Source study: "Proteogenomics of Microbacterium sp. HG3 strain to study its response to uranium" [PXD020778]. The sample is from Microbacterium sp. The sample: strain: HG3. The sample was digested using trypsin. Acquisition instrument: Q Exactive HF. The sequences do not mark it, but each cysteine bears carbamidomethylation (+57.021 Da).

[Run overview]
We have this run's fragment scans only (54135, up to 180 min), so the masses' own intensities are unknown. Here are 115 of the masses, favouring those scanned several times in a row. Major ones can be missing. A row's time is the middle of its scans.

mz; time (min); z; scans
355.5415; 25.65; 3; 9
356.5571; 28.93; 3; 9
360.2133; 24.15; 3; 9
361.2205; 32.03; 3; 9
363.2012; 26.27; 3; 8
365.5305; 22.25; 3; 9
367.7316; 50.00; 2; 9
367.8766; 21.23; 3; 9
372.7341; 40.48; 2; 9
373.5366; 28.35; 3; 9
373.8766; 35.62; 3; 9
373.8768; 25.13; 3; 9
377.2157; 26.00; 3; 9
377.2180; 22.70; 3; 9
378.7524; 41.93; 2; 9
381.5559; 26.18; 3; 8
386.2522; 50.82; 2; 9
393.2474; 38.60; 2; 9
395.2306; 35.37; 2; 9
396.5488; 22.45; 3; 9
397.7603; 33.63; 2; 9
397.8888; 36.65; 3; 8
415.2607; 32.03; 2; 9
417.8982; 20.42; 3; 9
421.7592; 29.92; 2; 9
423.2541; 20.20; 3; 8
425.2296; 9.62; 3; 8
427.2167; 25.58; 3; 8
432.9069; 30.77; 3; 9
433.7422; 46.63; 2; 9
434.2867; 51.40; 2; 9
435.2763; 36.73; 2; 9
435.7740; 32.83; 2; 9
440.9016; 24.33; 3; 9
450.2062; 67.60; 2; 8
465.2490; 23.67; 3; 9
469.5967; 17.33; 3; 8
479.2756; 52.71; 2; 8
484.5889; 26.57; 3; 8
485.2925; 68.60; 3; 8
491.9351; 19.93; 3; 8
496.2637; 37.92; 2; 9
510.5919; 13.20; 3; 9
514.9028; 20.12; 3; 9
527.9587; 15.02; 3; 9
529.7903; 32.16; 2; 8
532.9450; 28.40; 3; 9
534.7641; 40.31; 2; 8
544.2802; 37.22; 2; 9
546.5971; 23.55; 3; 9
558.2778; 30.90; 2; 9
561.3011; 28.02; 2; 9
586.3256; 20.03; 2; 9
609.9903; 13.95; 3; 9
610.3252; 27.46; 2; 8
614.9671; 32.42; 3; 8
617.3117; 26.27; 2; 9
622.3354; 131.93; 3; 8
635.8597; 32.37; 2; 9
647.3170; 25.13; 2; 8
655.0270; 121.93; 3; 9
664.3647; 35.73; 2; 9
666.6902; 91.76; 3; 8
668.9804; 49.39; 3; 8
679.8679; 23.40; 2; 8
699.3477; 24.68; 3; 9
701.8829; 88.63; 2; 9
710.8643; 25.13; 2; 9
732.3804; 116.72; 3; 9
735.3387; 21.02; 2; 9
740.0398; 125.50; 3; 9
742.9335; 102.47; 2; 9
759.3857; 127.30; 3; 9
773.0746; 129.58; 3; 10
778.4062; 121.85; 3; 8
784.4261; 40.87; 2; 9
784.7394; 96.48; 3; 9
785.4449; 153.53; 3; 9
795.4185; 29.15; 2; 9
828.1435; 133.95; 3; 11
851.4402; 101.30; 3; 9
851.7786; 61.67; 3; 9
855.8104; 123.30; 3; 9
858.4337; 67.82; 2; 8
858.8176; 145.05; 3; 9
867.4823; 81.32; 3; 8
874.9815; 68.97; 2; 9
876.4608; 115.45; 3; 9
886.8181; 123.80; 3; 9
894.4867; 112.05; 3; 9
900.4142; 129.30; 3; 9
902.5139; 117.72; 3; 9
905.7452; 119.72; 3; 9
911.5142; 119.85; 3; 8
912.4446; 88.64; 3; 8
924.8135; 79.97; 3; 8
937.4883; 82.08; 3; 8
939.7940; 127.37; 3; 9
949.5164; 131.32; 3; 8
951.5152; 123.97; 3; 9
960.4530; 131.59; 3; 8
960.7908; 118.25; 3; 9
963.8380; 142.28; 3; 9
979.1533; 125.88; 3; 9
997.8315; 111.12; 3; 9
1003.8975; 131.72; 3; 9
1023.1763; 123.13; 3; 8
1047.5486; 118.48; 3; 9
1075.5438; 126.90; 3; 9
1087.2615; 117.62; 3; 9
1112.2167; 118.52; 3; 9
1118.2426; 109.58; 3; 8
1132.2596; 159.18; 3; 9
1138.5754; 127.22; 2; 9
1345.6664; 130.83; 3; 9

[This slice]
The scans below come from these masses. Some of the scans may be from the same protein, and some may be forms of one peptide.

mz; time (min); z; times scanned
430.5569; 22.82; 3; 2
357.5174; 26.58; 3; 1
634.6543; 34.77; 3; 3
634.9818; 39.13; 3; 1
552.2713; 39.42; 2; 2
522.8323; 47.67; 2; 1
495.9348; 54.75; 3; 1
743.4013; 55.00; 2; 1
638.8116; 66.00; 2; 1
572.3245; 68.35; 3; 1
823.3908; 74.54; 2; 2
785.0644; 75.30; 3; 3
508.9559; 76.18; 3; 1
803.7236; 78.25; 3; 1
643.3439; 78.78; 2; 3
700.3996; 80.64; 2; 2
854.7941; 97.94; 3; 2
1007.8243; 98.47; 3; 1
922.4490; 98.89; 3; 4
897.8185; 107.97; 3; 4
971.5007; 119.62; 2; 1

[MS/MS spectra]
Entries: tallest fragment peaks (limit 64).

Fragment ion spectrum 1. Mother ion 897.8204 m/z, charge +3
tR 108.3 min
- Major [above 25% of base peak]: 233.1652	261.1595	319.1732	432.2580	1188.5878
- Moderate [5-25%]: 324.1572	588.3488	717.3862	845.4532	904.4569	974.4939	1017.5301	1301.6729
Ions assigned: 319.1732 = y3; 432.2580 = y4; 588.3488 = y6; 717.3862 = y7; 845.4532 = y8; 974.4939 = y9; 1188.5878 = y11; 1301.6729 = y12; 261.1595 = b2; 233.1652 = a2; 324.1572 = int. PPE
Top hit: LFIPPEPVQQQIIDVEQEGVLSGR
Reliability: 0.90

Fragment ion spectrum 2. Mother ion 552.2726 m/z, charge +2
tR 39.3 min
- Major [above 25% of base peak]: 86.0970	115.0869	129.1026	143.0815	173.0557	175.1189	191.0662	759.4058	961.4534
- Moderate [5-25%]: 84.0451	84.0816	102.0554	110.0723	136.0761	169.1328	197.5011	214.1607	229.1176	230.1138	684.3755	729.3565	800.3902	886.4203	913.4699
Ions assigned: 191.0662 = y2; 759.4058 = y7; 961.4534 = y9; 143.0815 = b2; 230.1138 = b3; 729.3565 = b7; 800.3902 = b8; 913.4699 = b9; 173.0557 = y2-H2O; 115.0869 = a2; 229.1176 = int. DI; 86.0970 = immonium L/I
Top hit: AASDIRDALDG
Reliability: 0.99

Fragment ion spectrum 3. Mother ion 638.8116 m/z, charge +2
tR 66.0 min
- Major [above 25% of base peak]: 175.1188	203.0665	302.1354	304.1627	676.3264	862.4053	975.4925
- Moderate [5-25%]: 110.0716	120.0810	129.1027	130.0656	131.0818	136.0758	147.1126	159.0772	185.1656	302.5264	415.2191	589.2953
Ions assigned: 175.1188 = y1; 304.1627 = y2; 589.2953 = y5; 676.3264 = y6; 862.4053 = y7; 975.4925 = y8; 203.0665 = b2; 302.1354 = b3; 415.2191 = b4
Top hit: SDVLWSGIDER
Reliability: 0.99

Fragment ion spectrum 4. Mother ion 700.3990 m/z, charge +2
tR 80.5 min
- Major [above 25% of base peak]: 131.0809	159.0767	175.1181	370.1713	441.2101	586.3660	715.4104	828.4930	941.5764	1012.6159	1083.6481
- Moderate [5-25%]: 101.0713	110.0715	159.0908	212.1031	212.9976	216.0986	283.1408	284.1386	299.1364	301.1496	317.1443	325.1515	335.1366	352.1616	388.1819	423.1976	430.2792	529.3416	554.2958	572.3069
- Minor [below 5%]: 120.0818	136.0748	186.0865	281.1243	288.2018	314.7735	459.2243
Ions assigned: 175.1181 = y1; 288.2018 = y2; 430.2792 = y4; 529.3416 = y5; 586.3660 = y6; 715.4104 = y7; 828.4930 = y8; 941.5764 = y9; 1012.6159 = y10; 1083.6481 = y11; 159.0767 = b2; 216.0986 = b3; 317.1443 = b4; 388.1819 = b5; 459.2243 = b6; 572.3069 = b7; 299.1364 = b4-H2O; 370.1713 = b5-H2O; 441.2101 = b6-H2O; 554.2958 = b7-H2O; 131.0809 = a2; 301.1496 = int. AGTA
Top hit: SAGTAALIEGVAALR
Reliability: 0.99

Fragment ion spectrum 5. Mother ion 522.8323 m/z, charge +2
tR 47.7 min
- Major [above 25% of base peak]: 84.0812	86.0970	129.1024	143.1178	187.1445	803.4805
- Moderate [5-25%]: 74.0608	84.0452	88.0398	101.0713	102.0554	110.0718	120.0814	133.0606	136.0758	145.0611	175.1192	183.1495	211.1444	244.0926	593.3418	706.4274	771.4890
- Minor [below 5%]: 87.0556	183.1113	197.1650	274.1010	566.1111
Ions assigned: 175.1192 = y1; 593.3418 = y5; 706.4274 = y6; 803.4805 = y7; 74.0608 = immonium T; 84.0812 = immonium K-NH3; 86.0970 = immonium L/I; 120.0814 = immonium F
Top hit: KLPLATVFR
Reliability: 0.99

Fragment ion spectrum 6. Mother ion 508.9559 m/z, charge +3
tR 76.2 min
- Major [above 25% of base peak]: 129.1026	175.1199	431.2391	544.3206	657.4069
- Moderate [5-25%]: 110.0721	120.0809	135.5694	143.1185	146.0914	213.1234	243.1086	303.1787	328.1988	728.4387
Ions assigned: 175.1199 = y1; 303.1787 = y2; 431.2391 = y3; 544.3206 = y4; 657.4069 = y5; 728.4387 = y6; 243.1086 = b4
Top hit: GGAGLGLAEAAILQQR
Reliability: 0.90

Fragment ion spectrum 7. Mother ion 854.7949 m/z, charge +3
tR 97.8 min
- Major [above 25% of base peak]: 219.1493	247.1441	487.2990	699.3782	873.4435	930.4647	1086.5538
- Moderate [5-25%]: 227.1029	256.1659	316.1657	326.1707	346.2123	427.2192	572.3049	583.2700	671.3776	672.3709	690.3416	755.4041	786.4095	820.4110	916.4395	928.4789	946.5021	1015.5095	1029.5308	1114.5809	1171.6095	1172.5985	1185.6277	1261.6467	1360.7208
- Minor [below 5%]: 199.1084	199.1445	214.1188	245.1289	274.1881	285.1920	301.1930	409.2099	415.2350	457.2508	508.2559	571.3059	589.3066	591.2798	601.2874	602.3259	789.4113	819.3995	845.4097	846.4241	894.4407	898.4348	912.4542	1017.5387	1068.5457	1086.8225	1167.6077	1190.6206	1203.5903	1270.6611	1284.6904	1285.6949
Ions assigned: -
Top hit: unassigned

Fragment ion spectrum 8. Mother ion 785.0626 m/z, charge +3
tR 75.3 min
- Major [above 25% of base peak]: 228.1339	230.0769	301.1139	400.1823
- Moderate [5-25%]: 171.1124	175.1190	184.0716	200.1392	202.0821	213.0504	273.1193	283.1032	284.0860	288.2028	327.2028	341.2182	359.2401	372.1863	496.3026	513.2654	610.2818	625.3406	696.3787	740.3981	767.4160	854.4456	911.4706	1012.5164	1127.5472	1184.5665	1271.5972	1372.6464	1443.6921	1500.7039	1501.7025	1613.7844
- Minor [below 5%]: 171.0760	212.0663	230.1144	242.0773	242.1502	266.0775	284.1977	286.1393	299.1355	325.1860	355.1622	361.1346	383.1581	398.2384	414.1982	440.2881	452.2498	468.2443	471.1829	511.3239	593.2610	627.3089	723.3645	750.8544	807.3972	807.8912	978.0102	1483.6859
Ions assigned: 175.1190 = y1; 288.2028 = y2; 359.2401 = y3; 496.3026 = y4; 625.3406 = y5; 696.3787 = y6; 767.4160 = y7; 854.4456 = y8; 911.4706 = y9; 1012.5164 = y10; 1127.5472 = y11; 1184.5665 = y12; 1271.5972 = y13; 1372.6464 = y14; 1443.6921 = y15; 1500.7039 = y16; 750.8544 = y16++; 1613.7844 = y17; 807.3972 = y17++; 230.0769 = b2; 301.1139 = b3; 400.1823 = b4; 513.2654 = b5; 627.3089 = b6; 740.3981 = b7; 1483.6859 = y16-NH3; 212.0663 = b2-H2O; 213.0504 = b2-NH3; 283.1032 = b3-H2O; 284.0860 = b3-NH3; 383.1581 = b4-NH3; 610.2818 = b6-NH3; 723.3645 = b7-NH3; 202.0821 = a2; 273.1193 = a3; 372.1863 = a4; 171.1124 = int. AV; 200.1392 = int. LN-CO; 228.1339 = int. LN; 230.1144 = int. GAT; 242.1502 = int. LGA; 284.1977 = int. AVL; 286.1393 = int. DAV; 327.2028 = int. VLN; 341.2182 = int. LNI; 361.1346 = int. TSGD; 398.2384 = int. AVLN; 440.2881 = int. VLNI; 1501.7025 = y16 isotope
Top hit: NDAVLNILGATSGDTGSAAEHALR
Reliability: 0.99

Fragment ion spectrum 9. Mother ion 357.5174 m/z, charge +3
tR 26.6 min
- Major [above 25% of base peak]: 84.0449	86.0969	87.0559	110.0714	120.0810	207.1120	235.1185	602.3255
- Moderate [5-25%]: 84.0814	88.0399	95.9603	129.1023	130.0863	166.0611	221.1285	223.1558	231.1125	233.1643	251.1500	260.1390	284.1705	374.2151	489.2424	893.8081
Ions assigned: 374.2151 = y4; 489.2424 = y5; 602.3255 = y6; 207.1120 = a2; 223.1558 = int. HL-CO; 235.1185 = int. PH; 251.1500 = int. HL; 86.0969 = immonium L/I; 88.0399 = immonium D; 110.0714 = immonium H; 120.0810 = immonium F
Top hit: SFPHLDAAGR
Reliability: 0.90

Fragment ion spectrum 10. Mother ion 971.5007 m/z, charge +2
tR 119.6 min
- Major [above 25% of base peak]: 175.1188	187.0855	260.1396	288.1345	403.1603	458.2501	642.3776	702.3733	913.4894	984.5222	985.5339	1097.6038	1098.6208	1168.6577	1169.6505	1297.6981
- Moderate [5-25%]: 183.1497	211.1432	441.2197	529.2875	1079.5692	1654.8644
Ions assigned: -
Top hit: no reliable match
Some peaks fit a peptide that may have been co-isolated: TWDELQALAGVDLAPWR, charge 2, m/z 971.00; its peaks: 175.1188 = y1; 288.1345 = b2; 403.1603 = b3; 458.2501 = y3; 529.2875 = y4; 913.4894 = y8; 984.5222 = y9; 1097.6038 = y10

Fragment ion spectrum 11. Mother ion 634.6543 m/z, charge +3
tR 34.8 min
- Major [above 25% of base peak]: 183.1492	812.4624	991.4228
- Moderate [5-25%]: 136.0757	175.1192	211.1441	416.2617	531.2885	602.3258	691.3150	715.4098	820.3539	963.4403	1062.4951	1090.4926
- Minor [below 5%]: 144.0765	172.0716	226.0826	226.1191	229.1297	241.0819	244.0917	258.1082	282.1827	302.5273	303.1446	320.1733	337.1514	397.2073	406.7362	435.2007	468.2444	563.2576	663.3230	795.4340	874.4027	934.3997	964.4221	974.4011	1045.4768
Ions assigned: 175.1192 = y1; 416.2617 = y4; 531.2885 = y5; 602.3258 = y6; 715.4098 = y7; 812.4624 = y8; 406.7362 = y8++; 320.1733 = b2; 435.2007 = b3; 563.2576 = b5; 691.3150 = b6; 820.3539 = b7; 934.3997 = b8; 991.4228 = b9; 1090.4926 = b10; 229.1297 = y2-NH3; 795.4340 = y8-NH3; 303.1446 = b2-NH3; 974.4011 = b9-NH3; 663.3230 = a6; 1062.4951 = a10; 144.0765 = int. NG-CO; 172.0716 = int. NG; 183.1492 = int. PI-CO; 211.1441 = int. PI; 226.0826 = int. EN-H2O; 244.0917 = int. EN; 258.1082 = int. QE; 282.1827 = int. PIA; 397.2073 = int. PIAD; 468.2444 = int. PIADA; 136.0757 = immonium Y
Top hit: YRDGAQENGVPIADAVAR
Reliability: 0.99

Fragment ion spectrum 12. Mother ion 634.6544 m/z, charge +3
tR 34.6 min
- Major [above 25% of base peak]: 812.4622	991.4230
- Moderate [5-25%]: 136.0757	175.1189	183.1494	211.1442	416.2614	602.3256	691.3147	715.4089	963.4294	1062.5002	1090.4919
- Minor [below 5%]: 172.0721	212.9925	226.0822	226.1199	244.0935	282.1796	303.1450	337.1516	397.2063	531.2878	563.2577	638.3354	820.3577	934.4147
Same precursor as scan 11 and at about the same time. Shared peaks include scan 11's b9, b10, y1, y4, y5, y6, y7 and y8.
Ions assigned: 175.1189 = y1; 416.2614 = y4; 531.2878 = y5; 602.3256 = y6; 715.4089 = y7; 812.4622 = y8; 563.2577 = b5; 691.3147 = b6; 820.3577 = b7; 991.4230 = b9; 1090.4919 = b10; 303.1450 = b2-NH3; 963.4294 = a9; 1062.5002 = a10; 172.0721 = int. NG; 183.1494 = int. PI-CO; 211.1442 = int. PI; 226.0822 = int. EN-H2O; 244.0935 = int. EN; 282.1796 = int. PIA; 397.2063 = int. PIAD; 136.0757 = immonium Y
Top hit: YRDGAQENGVPIADAVAR
Reliability: 0.99

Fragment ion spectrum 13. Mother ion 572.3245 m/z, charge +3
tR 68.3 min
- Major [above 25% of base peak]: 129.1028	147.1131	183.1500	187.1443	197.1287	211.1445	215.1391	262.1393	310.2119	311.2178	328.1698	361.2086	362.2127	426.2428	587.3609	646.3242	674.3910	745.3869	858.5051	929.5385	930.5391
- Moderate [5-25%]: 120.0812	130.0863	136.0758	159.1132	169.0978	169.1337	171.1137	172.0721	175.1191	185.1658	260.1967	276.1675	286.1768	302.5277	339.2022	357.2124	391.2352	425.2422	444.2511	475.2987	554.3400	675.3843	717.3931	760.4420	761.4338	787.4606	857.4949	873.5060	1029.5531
Ions assigned: 147.1131 = y1; 260.1967 = y2; 391.2352 = y3; 587.3609 = y5; 857.4949 = y8; 646.3242 = b6; 745.3869 = b7; 1029.5531 = b10; 129.1028 = y1-H2O; 130.0863 = y1-NH3; 717.3931 = a7
Top hit: KMISGEVLGNVPVMLK
Reliability: 0.99

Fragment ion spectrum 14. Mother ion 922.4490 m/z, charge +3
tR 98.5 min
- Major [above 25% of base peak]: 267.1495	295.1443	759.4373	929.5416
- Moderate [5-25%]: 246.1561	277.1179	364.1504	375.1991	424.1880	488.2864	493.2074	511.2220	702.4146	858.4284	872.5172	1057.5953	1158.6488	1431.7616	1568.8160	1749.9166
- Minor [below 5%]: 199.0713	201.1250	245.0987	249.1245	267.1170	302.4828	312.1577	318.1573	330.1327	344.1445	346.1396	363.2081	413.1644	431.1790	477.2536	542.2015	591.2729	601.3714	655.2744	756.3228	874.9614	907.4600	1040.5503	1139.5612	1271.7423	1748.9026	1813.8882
Ions assigned: 246.1561 = y2; 375.1991 = y3; 488.2864 = y4; 601.3714 = y5; 702.4146 = y6; 759.4373 = y7; 872.5172 = y8; 929.5416 = y9; 1057.5953 = y10; 1158.6488 = y11; 1271.7423 = y12; 1431.7616 = y13; 1568.8160 = y14; 858.4284 = y15++; 295.1443 = b2; 424.1880 = b3; 511.2220 = b4; 1748.9026 = y16-CH4SO; 493.2074 = b4-H2O; 267.1495 = a2; 201.1250 = int. SI; 249.1245 = int. FE-CO; 277.1179 = int. FE; 312.1577 = int. DVP; 330.1327 = int. DDV; 344.1445 = int. IDD; 346.1396 = int. FES-H2O; 364.1504 = int. FES; 431.1790 = int. SIDD; 655.2744 = int. PM[+15.9949]HCI; 1749.9166 = y16-CH4SO isotope
Top hit: FFESIDDVPM[+15.9949]HCITQGLGTILEAR
Reliability: 0.99

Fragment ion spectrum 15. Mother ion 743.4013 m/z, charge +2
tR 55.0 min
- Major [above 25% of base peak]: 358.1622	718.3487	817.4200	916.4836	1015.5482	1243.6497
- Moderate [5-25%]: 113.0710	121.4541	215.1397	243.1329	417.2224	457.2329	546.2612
Ions assigned: 417.2224 = y4; 546.2612 = y5; 718.3487 = y7; 817.4200 = y8; 916.4836 = y9; 1015.5482 = y10; 1243.6497 = y12; 243.1329 = b2; 358.1622 = b3; 215.1397 = a2
Top hit: IEDIVVVTAEGGQR
Reliability: 0.99

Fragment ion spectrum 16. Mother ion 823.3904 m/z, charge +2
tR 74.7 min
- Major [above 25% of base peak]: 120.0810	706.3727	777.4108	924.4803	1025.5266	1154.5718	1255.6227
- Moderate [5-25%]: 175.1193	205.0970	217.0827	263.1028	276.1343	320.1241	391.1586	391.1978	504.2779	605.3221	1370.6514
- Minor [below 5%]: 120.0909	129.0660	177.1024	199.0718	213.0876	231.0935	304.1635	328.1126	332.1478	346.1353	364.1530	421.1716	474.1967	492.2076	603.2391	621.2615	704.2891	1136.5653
Ions assigned: 175.1193 = y1; 304.1635 = y2; 391.1978 = y3; 504.2779 = y4; 605.3221 = y5; 706.3727 = y6; 777.4108 = y7; 924.4803 = y8; 1025.5266 = y9; 1154.5718 = y10; 1255.6227 = y11; 1370.6514 = y12; 129.0660 = b2; 276.1343 = b3; 391.1586 = b4; 492.2076 = b5; 1136.5653 = y10-H2O; 474.1967 = b5-H2O; 603.2391 = b6-H2O; 704.2891 = b7-H2O; 177.1024 = int. GF-CO; 199.0718 = int. DT-H2O; 205.0970 = int. GF; 217.0827 = int. DT; 263.1028 = int. FD; 320.1241 = int. GFD; 332.1478 = int. TET; 364.1530 = int. FDT; 421.1716 = int. GFDT; 120.0810 = immonium F
Top hit: AGFDTETFATTLSER
Reliability: 0.99

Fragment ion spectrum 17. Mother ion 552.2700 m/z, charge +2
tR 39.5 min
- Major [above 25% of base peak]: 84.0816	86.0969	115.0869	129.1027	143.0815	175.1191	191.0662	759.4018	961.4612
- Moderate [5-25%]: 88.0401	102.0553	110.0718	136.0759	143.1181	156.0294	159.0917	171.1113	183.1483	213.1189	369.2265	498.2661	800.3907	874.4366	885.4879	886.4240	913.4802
The same precursor as scan 2 and at about the same time. Shared peaks include scan 2's b2, b8, b9, y2, y7 and y9.
Ions assigned: 191.0662 = y2; 759.4018 = y7; 874.4366 = y8; 961.4612 = y9; 143.0815 = b2; 800.3907 = b8; 913.4802 = b9; 115.0869 = a2; 86.0969 = immonium L/I; 88.0401 = immonium D
Top hit: AASDIRDALDG
Reliability: 0.99

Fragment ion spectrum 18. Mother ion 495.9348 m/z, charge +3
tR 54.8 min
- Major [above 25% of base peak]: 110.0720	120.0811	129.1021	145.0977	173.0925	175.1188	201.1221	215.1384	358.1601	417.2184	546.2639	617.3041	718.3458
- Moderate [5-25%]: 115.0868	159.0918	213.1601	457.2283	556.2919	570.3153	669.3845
The same neutral mass as scan 15, at another charge and at about the same time. Recurring here: scan 15's b3, y4, y5 and y7.
Ions assigned: 175.1188 = y1; 417.2184 = y4; 546.2639 = y5; 617.3041 = y6; 718.3458 = y7; 358.1601 = b3; 570.3153 = b5; 669.3845 = b6; 215.1384 = a2; 145.0977 = int. TA-CO; 173.0925 = int. TA; 201.1221 = int. VT; 213.1601 = int. IV; 457.2283 = int. EDIV
Top hit: IEDIVVVTAEGGQR
Reliability: 0.99

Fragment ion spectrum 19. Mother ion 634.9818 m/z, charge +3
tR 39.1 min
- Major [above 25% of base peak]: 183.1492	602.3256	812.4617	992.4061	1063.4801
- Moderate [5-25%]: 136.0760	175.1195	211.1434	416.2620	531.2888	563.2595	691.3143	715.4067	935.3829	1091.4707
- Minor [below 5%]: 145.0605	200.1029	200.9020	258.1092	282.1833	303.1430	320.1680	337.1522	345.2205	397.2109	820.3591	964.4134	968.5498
Relative to scan 12, the neutral mass is about 0.98 Da heavier. Shared peaks include that scan's b6, b7, y1, y4, y5, y6, y7 and y8. Moved by the same mass: that scan's b9 to 992.4061, b10 to 1091.4707.
Ions assigned: 175.1195 = y1; 345.2205 = y3; 416.2620 = y4; 531.2888 = y5; 602.3256 = y6; 715.4067 = y7; 812.4617 = y8; 968.5498 = y10; 320.1680 = b2; 563.2595 = b5; 691.3143 = b6; 820.3591 = b7; 935.3829 = b8; 992.4061 = b9; 1091.4707 = b10; 303.1430 = b2-NH3; 337.1522 = b6-H2O++; 964.4134 = a9; 1063.4801 = a10; 183.1492 = int. PI-CO; 200.1029 = int. AQ; 211.1434 = int. PI; 258.1092 = int. QE; 282.1833 = int. PIA; 397.2109 = int. PIAD; 136.0760 = immonium Y
Top hit: YRDGAQEN[+0.9840]GVPIADAVAR
Reliability: 0.99

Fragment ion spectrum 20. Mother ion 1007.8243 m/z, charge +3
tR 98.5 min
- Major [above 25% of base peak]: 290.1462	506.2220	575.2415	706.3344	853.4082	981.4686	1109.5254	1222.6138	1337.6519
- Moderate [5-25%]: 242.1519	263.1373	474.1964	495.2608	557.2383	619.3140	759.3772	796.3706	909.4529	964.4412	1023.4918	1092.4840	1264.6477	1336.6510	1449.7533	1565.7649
Ions assigned: 290.1462 = y2; 506.2220 = y4; 619.3140 = y5; 853.4082 = y7; 981.4686 = y8; 1109.5254 = y9; 1222.6138 = y10; 1336.6510 = y11; 1449.7533 = y12; 706.3344 = b7; 964.4412 = y8-NH3; 575.2415 = b6-H2O; 759.3772 = b8-H2O; 242.1519 = int. LQ; 495.2608 = int. PGPKD
Top hit: TTFDGAIAPGPKDWDINLQQFSITDDR
Reliability: 0.90

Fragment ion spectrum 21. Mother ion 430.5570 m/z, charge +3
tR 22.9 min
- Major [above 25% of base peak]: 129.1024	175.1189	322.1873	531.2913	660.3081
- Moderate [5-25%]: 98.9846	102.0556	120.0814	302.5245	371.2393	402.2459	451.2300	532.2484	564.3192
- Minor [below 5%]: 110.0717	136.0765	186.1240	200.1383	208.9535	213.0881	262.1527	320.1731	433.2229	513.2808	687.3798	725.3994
Ions assigned: 175.1189 = y1; 402.2459 = y3; 531.2913 = y4; 687.3798 = y6; 320.1731 = b2; 532.2484 = b4; 660.3081 = b6; 513.2808 = y4-H2O; 102.0556 = immonium E; 136.0765 = immonium Y
Top hit: RYPDAGVENLR
Reliability: 0.99

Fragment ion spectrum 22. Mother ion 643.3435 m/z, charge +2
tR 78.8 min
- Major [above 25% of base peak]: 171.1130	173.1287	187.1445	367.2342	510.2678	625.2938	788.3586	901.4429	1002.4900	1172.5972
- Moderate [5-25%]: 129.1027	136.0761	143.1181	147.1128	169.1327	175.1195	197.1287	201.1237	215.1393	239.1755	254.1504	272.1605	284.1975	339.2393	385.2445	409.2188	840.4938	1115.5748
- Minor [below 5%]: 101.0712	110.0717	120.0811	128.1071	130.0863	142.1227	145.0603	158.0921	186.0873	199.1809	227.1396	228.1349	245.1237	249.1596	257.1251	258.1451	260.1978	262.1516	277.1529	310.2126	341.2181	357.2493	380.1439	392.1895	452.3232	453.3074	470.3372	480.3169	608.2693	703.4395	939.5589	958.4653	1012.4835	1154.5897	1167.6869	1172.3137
Ions assigned: 175.1195 = y1; 262.1516 = y2; 409.2188 = y3; 510.2678 = y4; 625.2938 = y5; 788.3586 = y6; 901.4429 = y7; 1002.4900 = y8; 1115.5748 = y9; 1172.5972 = y10; 171.1130 = b2; 284.1975 = b3; 385.2445 = b4; 158.0921 = y1-NH3; 245.1237 = y2-NH3; 392.1895 = y3-NH3; 608.2693 = y5-NH3; 1154.5897 = y10-H2O; 367.2342 = b4-H2O; 480.3169 = b5-H2O; 143.1181 = a2; 357.2493 = a4; 187.1445 = int. LT-CO; 197.1287 = int. LT-H2O; 215.1393 = int. LT; 249.1596 = int. IY-CO; 254.1504 = int. GLT-H2O; 272.1605 = int. GLT; 277.1529 = int. IY; 380.1439 = int. YDT; 120.0811 = immonium F; 136.0761 = immonium Y
Top hit: IGLTIYDTFSR
Reliability: 0.99

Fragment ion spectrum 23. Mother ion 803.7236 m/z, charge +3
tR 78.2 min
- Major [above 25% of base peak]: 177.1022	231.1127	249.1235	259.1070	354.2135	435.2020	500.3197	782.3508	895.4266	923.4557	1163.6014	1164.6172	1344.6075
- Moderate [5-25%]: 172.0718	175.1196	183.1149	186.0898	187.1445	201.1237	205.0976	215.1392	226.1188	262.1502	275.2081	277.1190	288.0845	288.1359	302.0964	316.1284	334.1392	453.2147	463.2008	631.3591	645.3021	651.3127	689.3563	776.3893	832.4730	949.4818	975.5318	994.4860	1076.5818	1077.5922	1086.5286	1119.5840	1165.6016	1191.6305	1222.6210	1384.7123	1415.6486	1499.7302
Ions assigned: 175.1196 = y1; 262.1502 = y2; 689.3563 = y6; 776.3893 = y7; 923.4557 = y8; 1086.5286 = y9; 1344.6075 = y13; 1415.6486 = y14; 226.1188 = b4++; 651.3127 = b6; 782.3508 = b7; 895.4266 = b8; 994.4860 = b9; 172.0718 = int. GGG
Top hit: HVVDEAMLVAGGGSYFSANELSR
Reliability: 0.99
Another precursor seems to contribute: EFGFVTLDDGYSTGSSIMPQKK, charge 3, m/z 803.06; its peaks: 275.2081 = y2; 277.1190 = b2; 334.1392 = b3; 500.3197 = y4; 631.3591 = y5; 975.5318 = y9; 1076.5818 = y10; 1163.6014 = y11

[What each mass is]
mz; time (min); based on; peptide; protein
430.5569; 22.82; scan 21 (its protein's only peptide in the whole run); RYPDAGVENLR; DciA family protein (A0AAJ5VBC6) (rests on one peptide)
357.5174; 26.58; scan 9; SFPHLDAAGR; -
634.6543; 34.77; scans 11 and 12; YRDGAQENGVPIADAVAR; -
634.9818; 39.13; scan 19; YRDGAQEN[+0.9840]GVPIADAVAR; -
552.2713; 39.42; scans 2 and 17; AASDIRDALDG; -
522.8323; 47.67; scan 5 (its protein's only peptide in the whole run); KLPLATVFR; Putative proline/betaine transporter (A0A4Y4BBD6) (rests on one peptide)
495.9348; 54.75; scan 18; IEDIVVVTAEGGQR; -
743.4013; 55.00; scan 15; IEDIVVVTAEGGQR; -
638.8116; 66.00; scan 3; SDVLWSGIDER; -
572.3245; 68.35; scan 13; KMISGEVLGNVPVMLK; -
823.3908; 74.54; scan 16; AGFDTETFATTLSER; -
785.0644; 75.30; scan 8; NDAVLNILGATSGDTGSAAEHALR; -
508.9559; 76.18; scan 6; GGAGLGLAEAAILQQR; Acyl-CoA/acyl-ACP dehydrogenase (A0AAJ5SKD5)
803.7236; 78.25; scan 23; HVVDEAMLVAGGGSYFSANELSR; Acyl-CoA/acyl-ACP dehydrogenase (A0AAJ5SKD5)
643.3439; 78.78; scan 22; IGLTIYDTFSR; -
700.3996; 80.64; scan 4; SAGTAALIEGVAALR; -
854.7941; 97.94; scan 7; unlabelled; -
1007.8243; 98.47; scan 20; TTFDGAIAPGPKDWDINLQQFSITDDR; ABC transporter substrate-binding protein (A0AAJ6AN79)
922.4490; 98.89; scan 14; FFESIDDVPM[+15.9949]HCITQGLGTILEAR; -
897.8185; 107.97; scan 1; LFIPPEPVQQQIIDVEQEGVLSGR; -
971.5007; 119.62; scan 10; unlabelled; -

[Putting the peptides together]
- Scans 6 and 23: 2 peptides of Acyl-CoA/acyl-ACP dehydrogenase (PWF71_12185, A0AAJ5SKD5, Microbacterium maritypicum). These scans cover residues 54-69 and 332-354 of its 386 residues.